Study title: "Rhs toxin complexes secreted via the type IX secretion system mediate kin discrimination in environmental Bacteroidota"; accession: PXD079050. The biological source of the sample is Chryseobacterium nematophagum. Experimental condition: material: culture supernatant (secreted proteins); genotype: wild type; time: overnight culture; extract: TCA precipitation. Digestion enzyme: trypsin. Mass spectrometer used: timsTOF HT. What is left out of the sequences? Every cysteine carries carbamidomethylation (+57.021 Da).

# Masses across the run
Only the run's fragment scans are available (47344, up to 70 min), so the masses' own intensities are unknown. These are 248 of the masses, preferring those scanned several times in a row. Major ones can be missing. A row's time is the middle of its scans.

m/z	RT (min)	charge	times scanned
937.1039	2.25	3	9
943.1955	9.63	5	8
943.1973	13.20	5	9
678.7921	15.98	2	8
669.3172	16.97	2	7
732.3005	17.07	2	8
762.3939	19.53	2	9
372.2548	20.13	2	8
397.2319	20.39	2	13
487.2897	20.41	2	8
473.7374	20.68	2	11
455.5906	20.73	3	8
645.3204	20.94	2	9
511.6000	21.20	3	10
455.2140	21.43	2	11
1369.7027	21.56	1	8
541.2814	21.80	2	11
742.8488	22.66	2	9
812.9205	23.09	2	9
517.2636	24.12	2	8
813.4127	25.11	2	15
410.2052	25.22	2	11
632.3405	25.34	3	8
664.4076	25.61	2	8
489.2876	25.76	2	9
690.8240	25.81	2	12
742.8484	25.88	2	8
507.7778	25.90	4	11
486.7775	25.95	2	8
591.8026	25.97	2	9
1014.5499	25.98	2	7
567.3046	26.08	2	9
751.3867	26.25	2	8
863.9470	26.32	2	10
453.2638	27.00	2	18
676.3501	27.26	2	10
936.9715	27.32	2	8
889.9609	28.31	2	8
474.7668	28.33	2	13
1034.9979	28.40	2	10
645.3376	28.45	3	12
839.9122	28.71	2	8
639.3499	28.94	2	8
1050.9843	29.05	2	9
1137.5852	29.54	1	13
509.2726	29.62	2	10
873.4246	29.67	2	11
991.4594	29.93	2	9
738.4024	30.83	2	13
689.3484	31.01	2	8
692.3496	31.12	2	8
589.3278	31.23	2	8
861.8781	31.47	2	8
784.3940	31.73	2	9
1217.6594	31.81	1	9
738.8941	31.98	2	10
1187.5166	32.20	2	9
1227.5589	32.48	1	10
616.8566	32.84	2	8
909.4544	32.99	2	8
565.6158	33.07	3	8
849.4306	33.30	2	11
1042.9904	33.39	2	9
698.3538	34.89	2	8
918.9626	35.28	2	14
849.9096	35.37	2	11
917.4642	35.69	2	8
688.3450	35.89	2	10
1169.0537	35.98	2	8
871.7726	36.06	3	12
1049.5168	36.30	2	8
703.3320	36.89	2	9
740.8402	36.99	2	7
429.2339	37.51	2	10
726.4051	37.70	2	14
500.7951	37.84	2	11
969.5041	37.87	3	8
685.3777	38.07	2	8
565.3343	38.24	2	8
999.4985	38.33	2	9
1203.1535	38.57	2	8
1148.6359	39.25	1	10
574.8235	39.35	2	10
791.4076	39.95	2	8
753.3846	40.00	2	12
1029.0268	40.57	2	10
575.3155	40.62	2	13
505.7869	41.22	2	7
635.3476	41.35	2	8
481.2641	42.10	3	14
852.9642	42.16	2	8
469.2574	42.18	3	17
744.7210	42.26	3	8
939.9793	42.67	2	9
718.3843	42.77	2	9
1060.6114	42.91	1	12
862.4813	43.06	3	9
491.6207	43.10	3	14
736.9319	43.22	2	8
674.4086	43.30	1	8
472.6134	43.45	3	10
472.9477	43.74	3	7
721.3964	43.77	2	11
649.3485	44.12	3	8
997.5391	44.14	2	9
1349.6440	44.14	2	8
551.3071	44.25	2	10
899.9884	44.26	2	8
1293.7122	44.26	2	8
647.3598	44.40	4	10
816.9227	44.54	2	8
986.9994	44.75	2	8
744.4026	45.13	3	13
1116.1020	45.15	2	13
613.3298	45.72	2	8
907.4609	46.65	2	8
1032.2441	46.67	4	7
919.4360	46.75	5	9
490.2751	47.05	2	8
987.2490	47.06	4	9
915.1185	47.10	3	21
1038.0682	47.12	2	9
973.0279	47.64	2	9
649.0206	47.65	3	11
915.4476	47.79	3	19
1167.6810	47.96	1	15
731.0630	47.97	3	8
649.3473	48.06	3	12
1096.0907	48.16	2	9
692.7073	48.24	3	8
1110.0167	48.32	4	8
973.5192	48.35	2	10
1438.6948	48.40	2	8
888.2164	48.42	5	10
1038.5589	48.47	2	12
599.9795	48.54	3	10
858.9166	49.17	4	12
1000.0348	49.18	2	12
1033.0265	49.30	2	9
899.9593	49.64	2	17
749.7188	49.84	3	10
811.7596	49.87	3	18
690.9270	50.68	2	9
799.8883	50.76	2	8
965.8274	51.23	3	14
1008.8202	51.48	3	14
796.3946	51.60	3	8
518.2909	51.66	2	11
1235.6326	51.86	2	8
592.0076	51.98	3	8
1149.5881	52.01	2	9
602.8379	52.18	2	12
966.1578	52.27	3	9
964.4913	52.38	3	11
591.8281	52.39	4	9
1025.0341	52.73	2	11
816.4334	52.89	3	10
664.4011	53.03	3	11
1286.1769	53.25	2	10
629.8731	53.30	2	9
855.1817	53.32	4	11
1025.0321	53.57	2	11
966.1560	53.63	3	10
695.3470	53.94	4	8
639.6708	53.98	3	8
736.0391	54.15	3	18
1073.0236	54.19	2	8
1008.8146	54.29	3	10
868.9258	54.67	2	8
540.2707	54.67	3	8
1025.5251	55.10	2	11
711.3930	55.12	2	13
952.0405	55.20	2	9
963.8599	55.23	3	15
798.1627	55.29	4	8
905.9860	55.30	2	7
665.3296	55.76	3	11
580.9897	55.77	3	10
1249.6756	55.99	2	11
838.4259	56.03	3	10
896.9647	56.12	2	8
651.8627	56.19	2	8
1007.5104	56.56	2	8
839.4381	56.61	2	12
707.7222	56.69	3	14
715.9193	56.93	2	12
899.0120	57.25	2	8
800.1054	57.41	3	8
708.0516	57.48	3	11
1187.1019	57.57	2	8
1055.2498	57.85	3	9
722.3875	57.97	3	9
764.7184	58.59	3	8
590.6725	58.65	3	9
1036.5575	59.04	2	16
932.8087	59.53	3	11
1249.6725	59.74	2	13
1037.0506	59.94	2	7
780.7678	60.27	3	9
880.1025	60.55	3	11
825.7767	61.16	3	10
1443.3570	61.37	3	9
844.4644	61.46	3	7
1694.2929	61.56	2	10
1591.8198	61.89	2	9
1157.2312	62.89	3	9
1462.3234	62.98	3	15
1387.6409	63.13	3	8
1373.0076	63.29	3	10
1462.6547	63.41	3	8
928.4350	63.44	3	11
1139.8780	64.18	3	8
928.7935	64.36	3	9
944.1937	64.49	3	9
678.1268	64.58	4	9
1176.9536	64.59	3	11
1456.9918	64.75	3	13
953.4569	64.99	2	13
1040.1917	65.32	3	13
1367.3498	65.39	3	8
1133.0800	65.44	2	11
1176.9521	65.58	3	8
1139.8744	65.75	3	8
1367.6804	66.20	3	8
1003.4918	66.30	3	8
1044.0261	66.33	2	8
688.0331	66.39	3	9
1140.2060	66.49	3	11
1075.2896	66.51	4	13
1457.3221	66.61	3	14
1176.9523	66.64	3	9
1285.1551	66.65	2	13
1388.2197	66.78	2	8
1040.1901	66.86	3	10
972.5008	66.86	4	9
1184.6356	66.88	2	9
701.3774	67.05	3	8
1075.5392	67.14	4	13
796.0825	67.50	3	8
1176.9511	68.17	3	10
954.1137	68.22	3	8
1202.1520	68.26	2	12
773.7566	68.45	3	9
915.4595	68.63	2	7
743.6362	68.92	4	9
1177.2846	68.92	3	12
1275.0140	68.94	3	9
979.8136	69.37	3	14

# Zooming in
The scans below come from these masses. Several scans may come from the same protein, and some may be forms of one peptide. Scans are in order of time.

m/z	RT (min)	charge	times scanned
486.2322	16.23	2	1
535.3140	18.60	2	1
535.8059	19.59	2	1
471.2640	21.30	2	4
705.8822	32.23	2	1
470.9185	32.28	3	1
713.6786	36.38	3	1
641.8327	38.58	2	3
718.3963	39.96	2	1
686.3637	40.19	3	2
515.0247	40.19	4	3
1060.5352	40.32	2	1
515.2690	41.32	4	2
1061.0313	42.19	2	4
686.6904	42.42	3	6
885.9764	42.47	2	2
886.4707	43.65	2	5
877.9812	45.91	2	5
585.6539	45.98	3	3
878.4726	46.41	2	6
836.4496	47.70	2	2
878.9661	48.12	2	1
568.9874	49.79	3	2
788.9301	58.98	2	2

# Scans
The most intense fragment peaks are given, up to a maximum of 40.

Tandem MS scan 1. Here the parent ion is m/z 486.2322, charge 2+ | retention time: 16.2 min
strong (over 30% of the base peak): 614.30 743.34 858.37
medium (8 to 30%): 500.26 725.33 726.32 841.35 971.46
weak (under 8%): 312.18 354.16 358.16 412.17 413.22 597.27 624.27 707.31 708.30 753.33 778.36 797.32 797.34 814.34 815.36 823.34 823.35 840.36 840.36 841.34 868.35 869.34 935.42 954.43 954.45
Call: IDENSTHR
Reliability: secure
Not ruled out: nothing close
What each peak is: 312.18 y(2), 413.22 y(3), 500.26 y(4), 614.30 y(5), 743.34 y(6), 858.37 y(7), 358.16 b(3), 797.34 b(7), 597.27 y(5)-NH3, 725.33 y(6)-H2O, 726.32 y(6)-NH3, 840.36 y(7)-H2O, 841.34 y(7)-NH3, 971.46 precursor

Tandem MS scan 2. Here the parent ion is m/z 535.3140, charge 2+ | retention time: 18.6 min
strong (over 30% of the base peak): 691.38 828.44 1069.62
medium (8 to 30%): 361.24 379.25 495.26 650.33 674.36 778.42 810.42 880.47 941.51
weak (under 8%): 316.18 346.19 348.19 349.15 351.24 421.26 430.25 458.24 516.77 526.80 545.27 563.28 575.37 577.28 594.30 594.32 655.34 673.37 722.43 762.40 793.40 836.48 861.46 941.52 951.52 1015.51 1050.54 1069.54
Call: KIHPVFNSK
Reliability: secure
Not ruled out: nothing close
What each peak is: 348.19 y(3), 495.26 y(4), 594.32 y(5), 691.38 y(6), 346.19 y(6)++, 828.44 y(7), 941.52 y(8), 379.25 b(3), 575.37 b(5), 722.43 b(6), 836.48 b(7), 673.37 y(6)-H2O, 674.36 y(6)-NH3, 810.42 y(7)-H2O, 361.24 b(3)-H2O, 351.24 a(3), 526.80 precursor-NH3++, 1069.62 precursor, 349.15 internal FNS, 458.24 internal PVFN, 545.27 internal PVFNS

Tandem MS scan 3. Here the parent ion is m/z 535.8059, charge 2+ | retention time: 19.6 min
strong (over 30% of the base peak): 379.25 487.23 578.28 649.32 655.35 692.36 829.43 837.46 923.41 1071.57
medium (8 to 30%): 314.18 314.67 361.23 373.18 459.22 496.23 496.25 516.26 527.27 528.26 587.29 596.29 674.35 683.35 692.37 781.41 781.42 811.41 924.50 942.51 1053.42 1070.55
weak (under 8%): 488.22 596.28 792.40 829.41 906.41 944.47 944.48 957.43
Against scan 2, this peptide measures about 0.98 Da heavier. The peaks in common include that scan's b(3). Shifted by that mass: that scan's b(7) to 837.46, y(4) to 496.23, y(6) to 692.36, y(7) to 829.43, y(8) to 942.51.
Call: KIHPVFN(deam)SK
Reliability: probable
Not ruled out: nothing close
What each peak is: 496.23 y(4), 692.36 y(6), 829.43 y(7), 942.51 y(8), 379.25 b(3), 837.46 b(7), 924.50 b(8), 578.28 y(5)-NH3, 674.35 y(6)-H2O, 811.41 y(7)-H2O, 361.23 b(3)-H2O, 459.22 internal PVFN(deam)

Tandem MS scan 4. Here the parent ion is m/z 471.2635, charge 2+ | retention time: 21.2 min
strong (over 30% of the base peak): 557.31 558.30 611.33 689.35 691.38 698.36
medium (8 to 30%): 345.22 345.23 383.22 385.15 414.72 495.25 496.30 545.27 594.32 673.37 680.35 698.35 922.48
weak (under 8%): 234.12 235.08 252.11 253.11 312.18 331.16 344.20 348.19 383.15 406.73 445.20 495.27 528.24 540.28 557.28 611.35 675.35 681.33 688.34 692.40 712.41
Against scan 2, this peptide measures about 128.10 Da lighter. Recurring here: scan 2's y(3), y(4), y(5) and y(6).
Call: IHPVFNSK
Reliability: secure
Not ruled out: nothing close
What each peak is: 348.19 y(3), 495.25 y(4), 594.32 y(5), 691.38 y(6), 414.72 y(7)++, 331.16 y(3)-NH3, 673.37 y(6)-H2O, 545.27 internal PVFNS

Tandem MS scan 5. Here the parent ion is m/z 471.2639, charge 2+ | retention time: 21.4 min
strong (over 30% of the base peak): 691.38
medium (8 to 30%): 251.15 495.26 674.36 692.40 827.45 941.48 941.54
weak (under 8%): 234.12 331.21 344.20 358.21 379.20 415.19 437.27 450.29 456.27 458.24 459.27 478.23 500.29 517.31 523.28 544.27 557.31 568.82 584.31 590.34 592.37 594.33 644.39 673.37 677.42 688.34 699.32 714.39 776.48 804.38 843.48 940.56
Against scan 2, the neutral mass is about 128.10 Da lighter. Recurring here: that scan's y(4) and y(6). Shifted by that mass: scan 2's b(3) to 251.15 (b(2) here), b(6) to 594.33 (b(5) here).
Call: IHPVFNSK
Reliability: probable
Not ruled out: nothing close
What each peak is: 495.26 y(4), 691.38 y(6), 251.15 b(2), 594.33 b(5), 478.23 y(4)-NH3, 673.37 y(6)-H2O, 674.36 y(6)-NH3, 344.20 internal PVF, 458.24 internal PVFN

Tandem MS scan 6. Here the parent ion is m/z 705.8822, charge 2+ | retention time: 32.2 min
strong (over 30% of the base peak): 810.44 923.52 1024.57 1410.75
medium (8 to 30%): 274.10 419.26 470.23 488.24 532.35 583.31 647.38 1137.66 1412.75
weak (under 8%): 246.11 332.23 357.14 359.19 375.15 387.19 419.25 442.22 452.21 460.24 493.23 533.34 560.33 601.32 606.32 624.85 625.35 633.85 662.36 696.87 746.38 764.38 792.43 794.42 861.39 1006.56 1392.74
Call: SGEITIYDISGKK
Reliability: secure
Not ruled out: nothing close
What each peak is: 332.23 y(3), 419.26 y(4), 532.35 y(5), 647.38 y(6), 810.44 y(7), 923.52 y(8), 1024.57 y(9), 1137.66 y(10), 633.85 y(11)++, 662.36 y(12)++, 274.10 b(3), 387.19 b(4), 488.24 b(5), 601.32 b(6), 764.38 b(7), 792.43 y(7)-H2O, 1006.56 y(9)-H2O, 560.33 y(10)-H2O++, 624.85 y(11)-H2O++, 470.23 b(5)-H2O, 583.31 b(6)-H2O, 746.38 b(7)-H2O, 861.39 b(8)-H2O, 246.11 a(3), 359.19 a(4), 460.24 a(5), 696.87 precursor-H2O++, 1410.75 precursor, 493.23 internal TIYD, 625.35 y(11)-H2O++ iso1

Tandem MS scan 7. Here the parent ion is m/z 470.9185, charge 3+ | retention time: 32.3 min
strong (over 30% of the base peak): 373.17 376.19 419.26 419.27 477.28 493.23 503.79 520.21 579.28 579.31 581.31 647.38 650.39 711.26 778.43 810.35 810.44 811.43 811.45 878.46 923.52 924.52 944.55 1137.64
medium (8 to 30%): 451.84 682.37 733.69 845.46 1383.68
The same neutral mass as scan 6, in a different charge state and at about the same time. The peaks in common include scan 6's y(4), y(6), y(7), y(8) and y(10).
Call: SGEITIYDISGKK
Reliability: probable
Not ruled out: nothing close
What each peak is: 419.27 y(4), 647.38 y(6), 810.44 y(7), 923.52 y(8), 1137.64 y(10), 503.79 y(9)-H2O++, 373.17 internal DISG, 493.23 internal TIYD

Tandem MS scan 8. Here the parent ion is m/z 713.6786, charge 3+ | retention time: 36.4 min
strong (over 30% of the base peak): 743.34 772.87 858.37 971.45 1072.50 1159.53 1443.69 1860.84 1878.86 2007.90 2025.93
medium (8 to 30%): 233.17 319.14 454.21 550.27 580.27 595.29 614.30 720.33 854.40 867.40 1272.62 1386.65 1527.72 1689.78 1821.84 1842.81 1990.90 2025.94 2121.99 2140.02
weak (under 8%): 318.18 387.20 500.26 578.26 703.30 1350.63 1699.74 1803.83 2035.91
Against scan 1, this peptide measures about 1167.56 Da heavier. Shared peaks include scan 1's y(4), y(5), y(6) and y(7).
Call: IFGNYTGNLSTIDENSTHR
Reliability: secure
Not ruled out: nothing close
What each peak is: 500.26 y(4), 614.30 y(5), 743.34 y(6), 858.37 y(7), 971.45 y(8), 1072.50 y(9), 1159.53 y(10), 580.27 y(10)++, 1272.62 y(11), 1386.65 y(12), 1443.69 y(13), 772.87 y(14)++, 854.40 y(15)++, 1821.84 y(16), 1878.86 y(17), 2025.93 y(18), 318.18 b(3), 595.29 b(5), 867.40 b(8), 1527.72 y(14)-NH3, 1689.78 y(15)-H2O, 1803.83 y(16)-H2O, 1860.84 y(17)-H2O, 2007.90 y(18)-H2O, 578.26 b(5)-NH3, 233.17 a(2), 319.14 internal FGN

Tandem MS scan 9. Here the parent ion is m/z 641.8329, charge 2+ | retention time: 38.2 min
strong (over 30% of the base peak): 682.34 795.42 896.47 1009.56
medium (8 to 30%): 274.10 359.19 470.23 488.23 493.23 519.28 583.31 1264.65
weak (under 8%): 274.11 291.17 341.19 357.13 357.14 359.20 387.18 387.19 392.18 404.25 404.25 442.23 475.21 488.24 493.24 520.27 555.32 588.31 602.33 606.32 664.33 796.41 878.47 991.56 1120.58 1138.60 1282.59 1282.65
Relative to scan 6, the neutral mass is about 128.10 Da lighter. Recurring here: that scan's b(3), b(4) and b(5). Moved by the same mass: that scan's y(4) to 291.17 (y(3) here), y(5) to 404.25 (y(4) here), y(6) to 519.28 (y(5) here), y(7) to 682.34 (y(6) here), y(8) to 795.42 (y(7) here).
Call: SGEITIYDISGK
Reliability: secure
Not ruled out: nothing close
What each peak is: 291.17 y(3), 404.25 y(4), 519.28 y(5), 682.34 y(6), 795.42 y(7), 896.47 y(8), 1009.56 y(9), 1138.60 y(10), 274.10 b(3), 387.18 b(4), 488.23 b(5), 664.33 y(6)-H2O, 878.47 y(8)-H2O, 1120.58 y(10)-H2O, 470.23 b(5)-H2O, 583.31 b(6)-H2O, 359.19 a(4), 1282.65 precursor, 392.18 internal IYD, 493.23 internal TIYD

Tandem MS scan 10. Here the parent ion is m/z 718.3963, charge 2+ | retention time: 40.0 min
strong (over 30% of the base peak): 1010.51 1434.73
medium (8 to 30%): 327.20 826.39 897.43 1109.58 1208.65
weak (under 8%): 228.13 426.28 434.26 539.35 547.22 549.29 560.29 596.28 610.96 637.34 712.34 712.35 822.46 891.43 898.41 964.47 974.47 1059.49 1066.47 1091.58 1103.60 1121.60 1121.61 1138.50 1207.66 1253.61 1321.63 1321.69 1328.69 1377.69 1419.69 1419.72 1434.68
Call: NIVVLANYDTSVK
Reliability: secure
Not ruled out: nothing close
What each peak is: 434.26 y(4), 549.29 y(5), 712.35 y(6), 826.39 y(7), 897.43 y(8), 1010.51 y(9), 1109.58 y(10), 1208.65 y(11), 228.13 b(2), 327.20 b(3), 426.28 b(4), 539.35 b(5), 1091.58 y(10)-H2O

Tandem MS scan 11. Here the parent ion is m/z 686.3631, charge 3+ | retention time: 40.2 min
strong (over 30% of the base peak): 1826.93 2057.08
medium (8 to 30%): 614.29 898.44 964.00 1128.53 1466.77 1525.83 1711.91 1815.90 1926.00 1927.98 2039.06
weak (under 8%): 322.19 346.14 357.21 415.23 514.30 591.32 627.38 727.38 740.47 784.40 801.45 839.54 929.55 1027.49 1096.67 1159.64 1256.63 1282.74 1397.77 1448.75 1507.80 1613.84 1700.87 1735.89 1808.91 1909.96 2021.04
Call: KLDSFPLKTENGIYEFR
Reliability: secure
Not ruled out: nothing close
What each peak is: 322.19 y(2), 614.29 y(4), 727.38 y(5), 784.40 y(6), 898.44 y(7), 1027.49 y(8), 1128.53 y(9), 1256.63 y(10), 1466.77 y(12), 1613.84 y(13), 1700.87 y(14), 1815.90 y(15), 591.32 b(5), 801.45 b(7), 929.55 b(8), 1159.64 b(10), 1735.89 b(15), 1448.75 y(12)-H2O, 2057.08 precursor
Probable second peptide in the scan: MVDWQDGEEKVIIVGPNK [z=3] - 346.14 b(3), 415.23 y(4), 514.30 y(5), 627.38 y(6), 740.47 y(7), 839.54 y(8), 1096.67 y(10), 1282.74 y(12), 1397.77 y(13), 1525.83 y(14), 1711.91 y(15), 1826.93 y(16), 1926.00 y(17)

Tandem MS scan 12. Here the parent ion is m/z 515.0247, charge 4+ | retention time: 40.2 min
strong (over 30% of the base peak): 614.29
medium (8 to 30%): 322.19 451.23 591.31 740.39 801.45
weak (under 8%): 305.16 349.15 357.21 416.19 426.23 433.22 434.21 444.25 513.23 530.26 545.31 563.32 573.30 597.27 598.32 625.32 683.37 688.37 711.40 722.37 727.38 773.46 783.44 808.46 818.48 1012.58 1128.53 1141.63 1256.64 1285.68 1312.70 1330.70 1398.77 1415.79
Same neutral mass as scan 11, in a different charge state and at about the same time. Shared peaks include scan 11's b(5), b(7), y(2), y(4), y(5), y(9) and y(10).
Call: KLDSFPLKTENGIYEFR
Reliability: secure
Not ruled out: nothing close
What each peak is: 322.19 y(2), 451.23 y(3), 614.29 y(4), 727.38 y(5), 1128.53 y(9), 1256.64 y(10), 357.21 b(3), 444.25 b(4), 591.31 b(5), 688.37 b(6), 801.45 b(7), 1330.70 b(12), 305.16 y(2)-NH3, 433.22 y(3)-H2O, 434.21 y(3)-NH3, 597.27 y(4)-NH3, 426.23 b(4)-H2O, 573.30 b(5)-H2O, 783.44 b(7)-H2O, 1012.58 b(9)-H2O, 1141.63 b(10)-H2O, 1312.70 b(12)-H2O, 563.32 a(5), 773.46 a(7), 683.37 internal PLKTEN

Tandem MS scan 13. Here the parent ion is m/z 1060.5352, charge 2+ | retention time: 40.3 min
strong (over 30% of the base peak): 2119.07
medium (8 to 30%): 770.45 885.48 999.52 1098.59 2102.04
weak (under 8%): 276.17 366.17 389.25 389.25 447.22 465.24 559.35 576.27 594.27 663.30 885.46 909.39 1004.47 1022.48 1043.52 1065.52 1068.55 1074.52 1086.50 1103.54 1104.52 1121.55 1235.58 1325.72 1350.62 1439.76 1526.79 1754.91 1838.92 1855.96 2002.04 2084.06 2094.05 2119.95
Call: TYTVESNNLVNDPNGLITR
Reliability: secure
Not ruled out: nothing close
What each peak is: 276.17 y(2), 389.25 y(3), 559.35 y(5), 770.45 y(7), 885.48 y(8), 999.52 y(9), 1098.59 y(10), 1325.72 y(12), 1439.76 y(13), 1526.79 y(14), 1754.91 y(16), 1855.96 y(17), 366.17 b(3), 465.24 b(4), 594.27 b(5), 909.39 b(8), 1022.48 b(9), 1121.55 b(10), 1235.58 b(11), 1350.62 b(12), 1838.92 y(17)-NH3, 447.22 b(4)-H2O, 576.27 b(5)-H2O, 663.30 b(6)-H2O, 1004.47 b(9)-H2O, 1103.54 b(10)-H2O, 1104.52 b(10)-NH3

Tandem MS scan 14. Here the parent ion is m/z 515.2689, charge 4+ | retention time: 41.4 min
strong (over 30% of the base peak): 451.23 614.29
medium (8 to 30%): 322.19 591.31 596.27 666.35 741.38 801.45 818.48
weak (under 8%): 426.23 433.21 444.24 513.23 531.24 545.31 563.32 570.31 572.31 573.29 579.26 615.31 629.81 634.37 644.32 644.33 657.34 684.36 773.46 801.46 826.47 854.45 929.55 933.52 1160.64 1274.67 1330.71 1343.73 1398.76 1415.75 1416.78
Compared with scan 12, the neutral mass is about 0.98 Da heavier. Shared peaks include that scan's b(4), b(5), b(7), y(2), y(3) and y(4).
Call: KLDSFPLKTEN(deam)GIYEFR
Reliability: probable
Not ruled out: nothing close
What each peak is: 322.19 y(2), 451.23 y(3), 614.29 y(4), 444.24 b(4), 591.31 b(5), 801.45 b(7), 929.55 b(8), 1274.67 b(11), 666.35 b(12)++, 433.21 y(3)-H2O, 426.23 b(4)-H2O, 573.29 b(5)-H2O, 657.34 b(12)-H2O++, 773.46 a(7), 684.36 internal PLKTEN(deam)

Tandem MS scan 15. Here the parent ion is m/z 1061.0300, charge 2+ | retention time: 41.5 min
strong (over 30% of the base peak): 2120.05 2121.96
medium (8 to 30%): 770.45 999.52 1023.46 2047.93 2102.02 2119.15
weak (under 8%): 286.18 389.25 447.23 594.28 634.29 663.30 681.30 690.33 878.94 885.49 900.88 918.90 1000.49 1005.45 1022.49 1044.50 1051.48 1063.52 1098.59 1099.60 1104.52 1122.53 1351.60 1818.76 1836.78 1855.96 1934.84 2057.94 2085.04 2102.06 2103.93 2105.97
Against scan 13, the neutral mass is about 0.99 Da heavier. Shared peaks include scan 13's b(5), y(3), y(7), y(9) and y(10). Moved by the same mass: scan 13's b(9) to 1023.46, b(10) to 1122.53, b(12) to 1351.60.
Call: TYTVESN(deam)NLVNDPNGLITR
Reliability: uncertain
Not ruled out: TYTVESNN(deam)LVNDPNGLITR - outside chance
The site of the modification is ambiguous.
What each peak is, assuming the first: 389.25 y(3), 770.45 y(7), 999.52 y(9), 1098.59 y(10), 594.28 b(5), 681.30 b(6), 1023.46 b(9), 1122.53 b(10), 1351.60 b(12), 447.23 b(4)-H2O, 663.30 b(6)-H2O, 1005.45 b(9)-H2O, 1104.52 b(10)-H2O

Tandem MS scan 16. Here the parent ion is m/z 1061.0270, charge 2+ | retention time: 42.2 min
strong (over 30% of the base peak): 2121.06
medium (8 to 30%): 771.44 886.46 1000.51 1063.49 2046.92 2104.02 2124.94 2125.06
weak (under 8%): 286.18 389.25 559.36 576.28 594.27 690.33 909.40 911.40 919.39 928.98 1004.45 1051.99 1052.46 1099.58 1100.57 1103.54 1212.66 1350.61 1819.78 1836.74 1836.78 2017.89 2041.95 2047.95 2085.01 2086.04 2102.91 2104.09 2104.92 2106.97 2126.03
Relative to scan 13, this peptide measures about 0.98 Da heavier. Shared peaks include scan 13's b(5), b(8), b(12), y(3) and y(5). Shifted by that mass: that scan's y(7) to 771.44, y(8) to 886.46, y(9) to 1000.51, y(10) to 1099.58.
Call: TYTVESNNLVNDPN(deam)GLITR
Reliability: secure
Not ruled out: nothing close
What each peak is: 389.25 y(3), 559.36 y(5), 771.44 y(7), 886.46 y(8), 1000.51 y(9), 1099.58 y(10), 1212.66 y(11), 928.98 y(17)++, 594.27 b(5), 909.40 b(8), 1350.61 b(12), 1103.54 b(10)-H2O, 2121.06 precursor

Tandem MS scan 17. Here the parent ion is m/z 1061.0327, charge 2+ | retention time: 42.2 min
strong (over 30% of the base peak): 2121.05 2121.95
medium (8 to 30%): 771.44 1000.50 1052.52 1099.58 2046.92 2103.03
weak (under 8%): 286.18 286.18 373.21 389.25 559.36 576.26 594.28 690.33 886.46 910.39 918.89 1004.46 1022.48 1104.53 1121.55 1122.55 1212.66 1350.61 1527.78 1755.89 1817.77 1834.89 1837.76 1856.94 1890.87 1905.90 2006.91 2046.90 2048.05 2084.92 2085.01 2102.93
Same precursor as scan 16 and at about the same time. Shared peaks include scan 16's b(12), y(3), y(5), y(7), y(8), y(9), y(10) and y(11).
Call: TYTVESNNLVNDPN(deam)GLITR
Reliability: probable
Not ruled out: nothing close
What each peak is: 389.25 y(3), 559.36 y(5), 771.44 y(7), 886.46 y(8), 1000.50 y(9), 1099.58 y(10), 1212.66 y(11), 1527.78 y(14), 1755.89 y(16), 1856.94 y(17), 594.28 b(5), 1022.48 b(9), 1121.55 b(10), 1350.61 b(12), 576.26 b(5)-H2O, 1004.46 b(9)-H2O, 1104.53 b(10)-NH3, 1052.52 precursor-NH3++, 2121.05 precursor

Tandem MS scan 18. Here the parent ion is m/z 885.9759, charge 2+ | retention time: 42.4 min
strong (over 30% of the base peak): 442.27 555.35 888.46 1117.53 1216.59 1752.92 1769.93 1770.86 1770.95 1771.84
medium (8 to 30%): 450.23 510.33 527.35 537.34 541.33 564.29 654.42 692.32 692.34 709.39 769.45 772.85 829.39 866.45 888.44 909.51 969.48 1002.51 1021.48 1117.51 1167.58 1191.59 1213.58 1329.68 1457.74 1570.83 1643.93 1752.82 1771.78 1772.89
Call: LSLQIVDNPVQNGM(ox)VK
Reliability: secure
Not ruled out: nothing close
What each peak is: 450.23 y(4), 564.29 y(5), 692.34 y(6), 888.46 y(8), 1002.51 y(9), 1117.53 y(10), 1216.59 y(11), 1329.68 y(12), 1457.74 y(13), 1570.83 y(14), 442.27 b(4), 555.35 b(5), 654.42 b(6), 769.45 b(7), 537.34 b(5)-H2O, 866.45 b(8)-NH3, 527.35 a(5), 1770.95 precursor

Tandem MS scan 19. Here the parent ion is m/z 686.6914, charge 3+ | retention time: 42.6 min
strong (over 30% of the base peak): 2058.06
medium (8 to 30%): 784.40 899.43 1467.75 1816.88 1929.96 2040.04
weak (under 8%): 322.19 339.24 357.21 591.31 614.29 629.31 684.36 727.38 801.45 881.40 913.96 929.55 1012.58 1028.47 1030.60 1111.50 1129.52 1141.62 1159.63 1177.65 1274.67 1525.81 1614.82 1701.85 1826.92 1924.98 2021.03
The same neutral mass as scan 14, at another charge. Shared peaks include that scan's b(5), b(7), b(8), b(11), y(2) and y(4).
Call: KLDSFPLKTEN(deam)GIYEFR
Reliability: secure
Not ruled out: nothing close
What each peak is: 322.19 y(2), 614.29 y(4), 727.38 y(5), 784.40 y(6), 899.43 y(7), 1028.47 y(8), 1129.52 y(9), 629.31 y(10)++, 1467.75 y(12), 1614.82 y(13), 1701.85 y(14), 1816.88 y(15), 1929.96 y(16), 357.21 b(3), 591.31 b(5), 801.45 b(7), 929.55 b(8), 1030.60 b(9), 1159.63 b(10), 1274.67 b(11), 1111.50 y(9)-H2O, 1012.58 b(9)-H2O, 1141.62 b(10)-H2O, 2058.06 precursor, 339.24 internal PLK, 684.36 internal PLKTEN(deam)

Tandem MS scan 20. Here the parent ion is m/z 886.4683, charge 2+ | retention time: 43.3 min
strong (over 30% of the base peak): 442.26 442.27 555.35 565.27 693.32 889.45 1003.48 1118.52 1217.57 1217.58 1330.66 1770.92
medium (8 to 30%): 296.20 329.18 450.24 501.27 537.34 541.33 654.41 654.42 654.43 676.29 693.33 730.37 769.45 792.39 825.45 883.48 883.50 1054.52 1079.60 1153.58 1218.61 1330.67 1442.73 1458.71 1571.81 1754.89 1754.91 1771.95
Relative to scan 18, this peptide measures about 0.98 Da heavier. The peaks in common include scan 18's b(4), b(5), b(6), b(7) and y(4). Moved by the same mass: that scan's y(5) to 565.27, y(6) to 693.33, y(8) to 889.45, y(9) to 1003.48, y(10) to 1118.52.
Call: LSLQIVDNPVQN(deam)GM(ox)VK
Reliability: secure
Not ruled out: nothing close
What each peak is: 450.24 y(4), 565.27 y(5), 693.33 y(6), 792.39 y(7), 889.45 y(8), 1003.48 y(9), 1118.52 y(10), 1217.58 y(11), 1330.67 y(12), 1458.71 y(13), 1571.81 y(14), 442.27 b(4), 555.35 b(5), 654.42 b(6), 769.45 b(7), 883.48 b(8), 1079.60 b(10), 501.27 y(5)-CH4SO, 676.29 y(6)-NH3, 825.45 y(8)-CH4SO, 1054.52 y(10)-CH4SO, 296.20 b(3)-H2O, 537.34 b(5)-H2O, 329.18 internal SLQ

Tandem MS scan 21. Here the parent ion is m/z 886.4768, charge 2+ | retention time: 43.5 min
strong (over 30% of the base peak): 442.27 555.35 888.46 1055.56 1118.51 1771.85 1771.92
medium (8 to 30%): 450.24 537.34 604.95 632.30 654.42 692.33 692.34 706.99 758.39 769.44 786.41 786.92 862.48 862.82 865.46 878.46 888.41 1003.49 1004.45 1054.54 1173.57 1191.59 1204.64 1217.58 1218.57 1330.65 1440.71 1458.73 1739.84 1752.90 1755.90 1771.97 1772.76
Same precursor as scan 20 and at about the same time. A modification may sit on another residue here, which would move the fragments between the two sites. Recurring here: scan 20's b(6), b(7), y(4), y(9), y(10), y(11), y(12) and y(13).
Call: LSLQIVDN(deam)PVQNGM(ox)VK
Reliability: secure
Not ruled out: nothing close
What each peak is: 450.24 y(4), 692.34 y(6), 888.46 y(8), 1003.49 y(9), 1118.51 y(10), 1217.58 y(11), 1330.65 y(12), 1458.73 y(13), 786.41 y(14)++, 442.27 b(4), 555.35 b(5), 654.42 b(6), 769.44 b(7), 1440.71 y(13)-H2O, 537.34 b(5)-H2O, 1771.92 precursor

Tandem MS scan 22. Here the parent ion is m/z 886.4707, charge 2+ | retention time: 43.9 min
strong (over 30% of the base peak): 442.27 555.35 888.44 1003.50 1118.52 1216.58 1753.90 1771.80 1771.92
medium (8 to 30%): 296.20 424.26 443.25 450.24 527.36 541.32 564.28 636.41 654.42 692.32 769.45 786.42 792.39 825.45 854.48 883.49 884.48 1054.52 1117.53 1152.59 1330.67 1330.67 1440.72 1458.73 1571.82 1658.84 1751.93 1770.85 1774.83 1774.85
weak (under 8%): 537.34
Same precursor as scan 20. A modification may sit on another residue here, which would move the fragments between the two sites. Shared peaks include scan 20's b(8), y(4), y(7), y(9), y(10), y(12), y(13) and y(14).
Call: LSLQIVDNPVQ(deam)NGM(ox)VK
Reliability: uncertain
Not ruled out: LSLQIVDNPVQN(deam)GM(ox)VK - outside chance; LSLQIVDN(deam)PVQNGM(ox)VK - outside chance
The site of the modification is ambiguous.
What each peak is, assuming the first: 450.24 y(4), 564.28 y(5), 792.39 y(7), 1003.50 y(9), 1118.52 y(10), 1330.67 y(12), 1458.73 y(13), 1571.82 y(14), 786.42 y(14)++, 1658.84 y(15), 442.27 b(4), 555.35 b(5), 654.42 b(6), 769.45 b(7), 883.49 b(8), 825.45 y(8)-CH4SO, 1054.52 y(10)-CH4SO, 1440.72 y(13)-H2O, 296.20 b(3)-H2O, 424.26 b(4)-H2O, 537.34 b(5)-H2O, 636.41 b(6)-H2O, 527.36 a(5), 1771.92 precursor

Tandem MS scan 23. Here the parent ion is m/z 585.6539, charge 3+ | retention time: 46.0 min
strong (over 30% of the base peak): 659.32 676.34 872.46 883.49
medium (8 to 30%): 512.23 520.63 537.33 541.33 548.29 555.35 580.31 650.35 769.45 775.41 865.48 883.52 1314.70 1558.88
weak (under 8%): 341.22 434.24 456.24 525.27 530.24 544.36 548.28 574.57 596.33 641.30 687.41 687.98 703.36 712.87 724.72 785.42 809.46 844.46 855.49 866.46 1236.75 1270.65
Compared with scan 18, this peptide measures about 16.00 Da lighter. The peaks in common include scan 18's b(5) and b(7). Shifted by that mass: scan 18's y(4) to 434.24, y(5) to 548.29, y(6) to 676.34, y(8) to 872.46.
Call: LSLQIVDNPVQNGMVK
Reliability: probable
Not ruled out: nothing close
What each peak is: 434.24 y(4), 548.29 y(5), 676.34 y(6), 775.41 y(7), 872.46 y(8), 555.35 b(5), 769.45 b(7), 883.49 b(8), 659.32 y(6)-NH3, 712.87 y(13)-NH3++, 537.33 b(5)-H2O, 865.48 b(8)-H2O, 866.46 b(8)-NH3, 855.49 a(8), 341.22 internal QIV

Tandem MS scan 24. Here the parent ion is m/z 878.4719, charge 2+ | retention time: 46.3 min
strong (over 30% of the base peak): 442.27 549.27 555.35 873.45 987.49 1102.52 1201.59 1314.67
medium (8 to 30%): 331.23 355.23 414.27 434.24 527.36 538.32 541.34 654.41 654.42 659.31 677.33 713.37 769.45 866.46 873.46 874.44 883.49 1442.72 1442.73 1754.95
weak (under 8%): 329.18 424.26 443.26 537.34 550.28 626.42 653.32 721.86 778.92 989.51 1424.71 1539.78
Relative to scan 23, this peptide measures about 0.99 Da heavier. Recurring here: that scan's b(5), b(7), b(8) and y(4). Shifted by that mass: scan 23's y(5) to 549.27, y(6) to 677.33, y(8) to 873.45.
Call: LSLQIVDNPVQN(deam)GMVK
Reliability: secure
Not ruled out: nothing close
What each peak is: 434.24 y(4), 549.27 y(5), 677.33 y(6), 873.45 y(8), 987.49 y(9), 1102.52 y(10), 1201.59 y(11), 1314.67 y(12), 1442.73 y(13), 721.86 y(13)++, 442.27 b(4), 555.35 b(5), 654.42 b(6), 769.45 b(7), 883.49 b(8), 1424.71 y(13)-H2O, 424.26 b(4)-H2O, 537.34 b(5)-H2O, 538.32 b(5)-NH3, 866.46 b(8)-NH3, 414.27 a(4), 527.36 a(5), 626.42 a(6), 355.23 internal LQI

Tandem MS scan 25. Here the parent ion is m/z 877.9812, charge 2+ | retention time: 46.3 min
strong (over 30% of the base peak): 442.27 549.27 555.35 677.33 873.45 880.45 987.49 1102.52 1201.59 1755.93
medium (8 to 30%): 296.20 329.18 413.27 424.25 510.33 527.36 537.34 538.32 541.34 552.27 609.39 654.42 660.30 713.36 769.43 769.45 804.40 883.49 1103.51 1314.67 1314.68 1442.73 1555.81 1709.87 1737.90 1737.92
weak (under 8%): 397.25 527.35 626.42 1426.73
Same neutral mass as scan 23, in a different charge state and at about the same time. Shared peaks include scan 23's b(5), b(7) and b(8).
Call: LSLQIVDNPVQNGMVK
Reliability: probable
Not ruled out: nothing close
What each peak is: 442.27 b(4), 555.35 b(5), 654.42 b(6), 769.45 b(7), 883.49 b(8), 296.20 b(3)-H2O, 424.25 b(4)-H2O, 537.34 b(5)-H2O, 538.32 b(5)-NH3, 527.35 a(5), 626.42 a(6), 329.18 internal SLQ

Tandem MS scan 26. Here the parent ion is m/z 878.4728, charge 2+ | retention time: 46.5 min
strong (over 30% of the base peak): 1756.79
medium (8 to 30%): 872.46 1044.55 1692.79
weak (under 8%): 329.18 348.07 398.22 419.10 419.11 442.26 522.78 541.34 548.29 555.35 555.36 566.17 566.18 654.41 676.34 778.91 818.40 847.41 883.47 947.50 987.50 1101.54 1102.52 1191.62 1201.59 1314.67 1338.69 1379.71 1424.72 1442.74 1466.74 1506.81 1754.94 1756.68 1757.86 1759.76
The same precursor as scan 24 and at about the same time. A modification may sit on another residue here, which would move the fragments between the two sites. Recurring here: scan 24's b(4), b(5), b(6), y(9), y(10), y(11), y(12) and y(13).
Call: LSLQIVDN(deam)PVQNGMVK
Reliability: secure
Not ruled out: nothing close
What each peak is: 548.29 y(5), 676.34 y(6), 872.46 y(8), 987.50 y(9), 1102.52 y(10), 1201.59 y(11), 1314.67 y(12), 1442.74 y(13), 442.26 b(4), 555.35 b(5), 654.41 b(6), 1379.71 b(13), 1424.72 y(13)-H2O, 1191.62 b(11)-NH3, 329.18 internal SLQ

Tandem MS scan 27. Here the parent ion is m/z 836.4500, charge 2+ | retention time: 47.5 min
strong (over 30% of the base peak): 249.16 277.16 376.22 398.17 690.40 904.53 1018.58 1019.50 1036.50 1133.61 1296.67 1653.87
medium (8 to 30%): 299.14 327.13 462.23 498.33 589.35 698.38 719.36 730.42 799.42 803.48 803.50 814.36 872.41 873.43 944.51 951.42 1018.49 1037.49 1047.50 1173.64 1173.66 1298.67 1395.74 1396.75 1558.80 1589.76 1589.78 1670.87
Call: IYVYDNTLTTLDIK
Reliability: secure
Not ruled out: nothing close
What each peak is: 589.35 y(5), 690.40 y(6), 803.48 y(7), 904.53 y(8), 1018.58 y(9), 1133.61 y(10), 1296.67 y(11), 1395.74 y(12), 698.38 y(12)++, 1558.80 y(13), 277.16 b(2), 376.22 b(3), 249.16 a(2), 1396.75 y(12) iso1

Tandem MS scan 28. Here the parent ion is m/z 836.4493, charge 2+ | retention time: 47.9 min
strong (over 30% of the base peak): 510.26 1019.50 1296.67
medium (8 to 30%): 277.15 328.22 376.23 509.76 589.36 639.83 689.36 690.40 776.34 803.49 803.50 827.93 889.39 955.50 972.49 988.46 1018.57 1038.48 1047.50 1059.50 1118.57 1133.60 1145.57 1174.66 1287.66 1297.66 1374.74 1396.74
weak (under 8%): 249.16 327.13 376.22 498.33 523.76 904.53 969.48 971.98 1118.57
The same precursor as scan 27 and at about the same time. Shared peaks include scan 27's b(3), y(5), y(6), y(7), y(8), y(9), y(10) and y(11).
Call: IYVYDNTLTTLDIK
Reliability: secure
Not ruled out: nothing close
What each peak is: 589.36 y(5), 690.40 y(6), 803.49 y(7), 904.53 y(8), 1018.57 y(9), 1133.60 y(10), 1296.67 y(11), 277.15 b(2), 376.22 b(3), 1297.66 b(11), 639.83 y(11)-H2O++, 689.36 y(12)-H2O++, 249.16 a(2), 827.93 precursor-NH3++

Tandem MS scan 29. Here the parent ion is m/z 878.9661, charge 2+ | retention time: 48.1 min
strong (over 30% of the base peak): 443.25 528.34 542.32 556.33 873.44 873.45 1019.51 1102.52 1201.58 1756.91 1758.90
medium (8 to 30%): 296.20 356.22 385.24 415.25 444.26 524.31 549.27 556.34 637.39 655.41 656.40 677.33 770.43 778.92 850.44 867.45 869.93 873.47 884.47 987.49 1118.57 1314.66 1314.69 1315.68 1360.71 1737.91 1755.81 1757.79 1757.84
Relative to scan 26, the neutral mass is about 0.99 Da heavier. Shared peaks include scan 26's y(9), y(10), y(11) and y(12). Moved by the same mass: scan 26's b(4) to 443.25, b(5) to 556.33, b(6) to 655.41, y(5) to 549.27, y(6) to 677.33.
Call: LSLQ(deam)IVDNPVQN(deam)GMVK
Reliability: probable
Not ruled out: nothing close
What each peak is: 549.27 y(5), 677.33 y(6), 873.45 y(8), 987.49 y(9), 1102.52 y(10), 1201.58 y(11), 1314.66 y(12), 443.25 b(4), 556.33 b(5), 655.41 b(6), 770.43 b(7), 884.47 b(8), 296.20 b(3)-H2O, 637.39 b(6)-H2O, 867.45 b(8)-NH3, 415.25 a(4), 528.34 a(5), 1756.91 precursor, 356.22 internal LQ(deam)I

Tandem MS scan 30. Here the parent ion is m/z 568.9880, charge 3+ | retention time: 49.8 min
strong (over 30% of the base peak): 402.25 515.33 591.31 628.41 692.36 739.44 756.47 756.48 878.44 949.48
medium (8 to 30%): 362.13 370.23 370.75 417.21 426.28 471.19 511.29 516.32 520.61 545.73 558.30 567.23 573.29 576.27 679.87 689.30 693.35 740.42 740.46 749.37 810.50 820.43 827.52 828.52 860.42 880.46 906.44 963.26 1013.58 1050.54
Call: KAIYDTWAQIINIR
Reliability: secure
Not ruled out: nothing close
What each peak is: 402.25 y(3), 515.33 y(4), 628.41 y(5), 756.47 y(6), 827.52 y(7), 1013.58 y(8), 591.31 b(5), 692.36 b(6), 878.44 b(7), 949.48 b(8), 739.44 y(6)-NH3, 370.23 y(6)-NH3++, 810.50 y(7)-NH3, 573.29 b(5)-H2O, 860.42 b(7)-H2O, 828.52 y(7) iso1

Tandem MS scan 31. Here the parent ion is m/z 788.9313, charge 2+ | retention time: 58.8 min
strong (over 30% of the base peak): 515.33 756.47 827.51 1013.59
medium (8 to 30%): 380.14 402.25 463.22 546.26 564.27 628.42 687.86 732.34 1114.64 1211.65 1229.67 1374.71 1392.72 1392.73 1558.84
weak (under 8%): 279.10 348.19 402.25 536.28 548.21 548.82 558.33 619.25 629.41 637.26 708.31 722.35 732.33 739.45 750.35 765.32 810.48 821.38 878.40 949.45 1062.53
Relative to scan 30, the neutral mass is about 128.09 Da lighter. The peaks in common include that scan's y(3), y(4), y(5), y(6), y(7) and y(8). Shifted by that mass: scan 30's b(5) to 463.22 (b(4) here), b(6) to 564.27 (b(5) here), b(7) to 750.35 (b(6) here), b(8) to 821.38 (b(7) here).
Call: AIYDTWAQIINIR
Reliability: secure
Not ruled out: nothing close
What each peak is: 402.25 y(3), 515.33 y(4), 628.42 y(5), 756.47 y(6), 827.51 y(7), 1013.59 y(8), 1114.64 y(9), 1229.67 y(10), 1392.73 y(11), 348.19 b(3), 463.22 b(4), 564.27 b(5), 750.35 b(6), 821.38 b(7), 949.45 b(8), 1062.53 b(9), 739.45 y(6)-NH3, 810.48 y(7)-NH3, 548.82 y(9)-H2O++, 1211.65 y(10)-H2O, 1374.71 y(11)-H2O, 687.86 y(11)-H2O++, 546.26 b(5)-H2O, 732.33 b(6)-H2O, 722.35 a(6), 279.10 internal YD, 380.14 internal YDT

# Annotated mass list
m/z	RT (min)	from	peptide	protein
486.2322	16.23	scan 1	IDENSTHR	T9SS C-terminal target domain-containing protein (A0A3M7LGC4)
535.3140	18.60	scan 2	KIHPVFNSK	T9SS C-terminal target domain-containing protein (A0A3M7LGC4)
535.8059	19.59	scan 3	KIHPVFN(deam)SK	T9SS C-terminal target domain-containing protein (A0A3M7LGC4)
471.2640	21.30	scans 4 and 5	IHPVFNSK	T9SS C-terminal target domain-containing protein (A0A3M7LGC4)
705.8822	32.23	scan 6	SGEITIYDISGKK	T9SS C-terminal target domain-containing protein (A0A3M7LGC4)
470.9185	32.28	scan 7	SGEITIYDISGKK	T9SS C-terminal target domain-containing protein (A0A3M7LGC4)
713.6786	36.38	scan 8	IFGNYTGNLSTIDENSTHR	T9SS C-terminal target domain-containing protein (A0A3M7LGC4)
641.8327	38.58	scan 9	SGEITIYDISGK	T9SS C-terminal target domain-containing protein (A0A3M7LGC4)
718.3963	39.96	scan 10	NIVVLANYDTSVK	T9SS C-terminal target domain-containing protein (A0A3M7LGC4)
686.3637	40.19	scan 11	KLDSFPLKTENGIYEFR	T9SS C-terminal target domain-containing protein (A0A3M7LGC4)
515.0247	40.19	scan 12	KLDSFPLKTENGIYEFR	T9SS C-terminal target domain-containing protein (A0A3M7LGC4)
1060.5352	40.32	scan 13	TYTVESNNLVNDPNGLITR	T9SS C-terminal target domain-containing protein (A0A3M7LGC4)
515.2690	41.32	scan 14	KLDSFPLKTEN(deam)GIYEFR	T9SS C-terminal target domain-containing protein (A0A3M7LGC4)
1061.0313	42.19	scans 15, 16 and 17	TYTVESNNLVNDPN(deam)GLITR	T9SS C-terminal target domain-containing protein (A0A3M7LGC4)
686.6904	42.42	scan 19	KLDSFPLKTEN(deam)GIYEFR	T9SS C-terminal target domain-containing protein (A0A3M7LGC4)
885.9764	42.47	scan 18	LSLQIVDNPVQNGM(ox)VK	T9SS C-terminal target domain-containing protein (A0A3M7LGC4)
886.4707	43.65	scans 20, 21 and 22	LSLQIVDN(deam)PVQNGM(ox)VK	T9SS C-terminal target domain-containing protein (A0A3M7LGC4)
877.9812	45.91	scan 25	LSLQIVDNPVQNGMVK	T9SS C-terminal target domain-containing protein (A0A3M7LGC4)
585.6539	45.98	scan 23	LSLQIVDNPVQNGMVK	T9SS C-terminal target domain-containing protein (A0A3M7LGC4)
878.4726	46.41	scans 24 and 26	LSLQIVDN(deam)PVQNGMVK	T9SS C-terminal target domain-containing protein (A0A3M7LGC4)
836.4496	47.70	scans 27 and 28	IYVYDNTLTTLDIK	T9SS C-terminal target domain-containing protein (A0A3M7LGC4)
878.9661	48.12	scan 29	LSLQ(deam)IVDNPVQN(deam)GMVK	T9SS C-terminal target domain-containing protein (A0A3M7LGC4)
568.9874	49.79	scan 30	KAIYDTWAQIINIR	T9SS C-terminal target domain-containing protein (A0A3M7LGC4)
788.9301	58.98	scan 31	AIYDTWAQIINIR	T9SS C-terminal target domain-containing protein (A0A3M7LGC4)

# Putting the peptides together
- Scans 1, 2, 3, 4, 5, 6, 7, 8, 9, 10, 11, 12, 13, 14, 15, 16, 17, 18, 19, 20, 21, 22, 23, 24, 25, 26, 27, 28, 29, 30 and 31: 13 peptides of T9SS C-terminal target domain-containing protein (D1632_01235, A0A3M7LGC4). These scans cover residues 743-811, 850-884 and 892-920 of its 946 residues.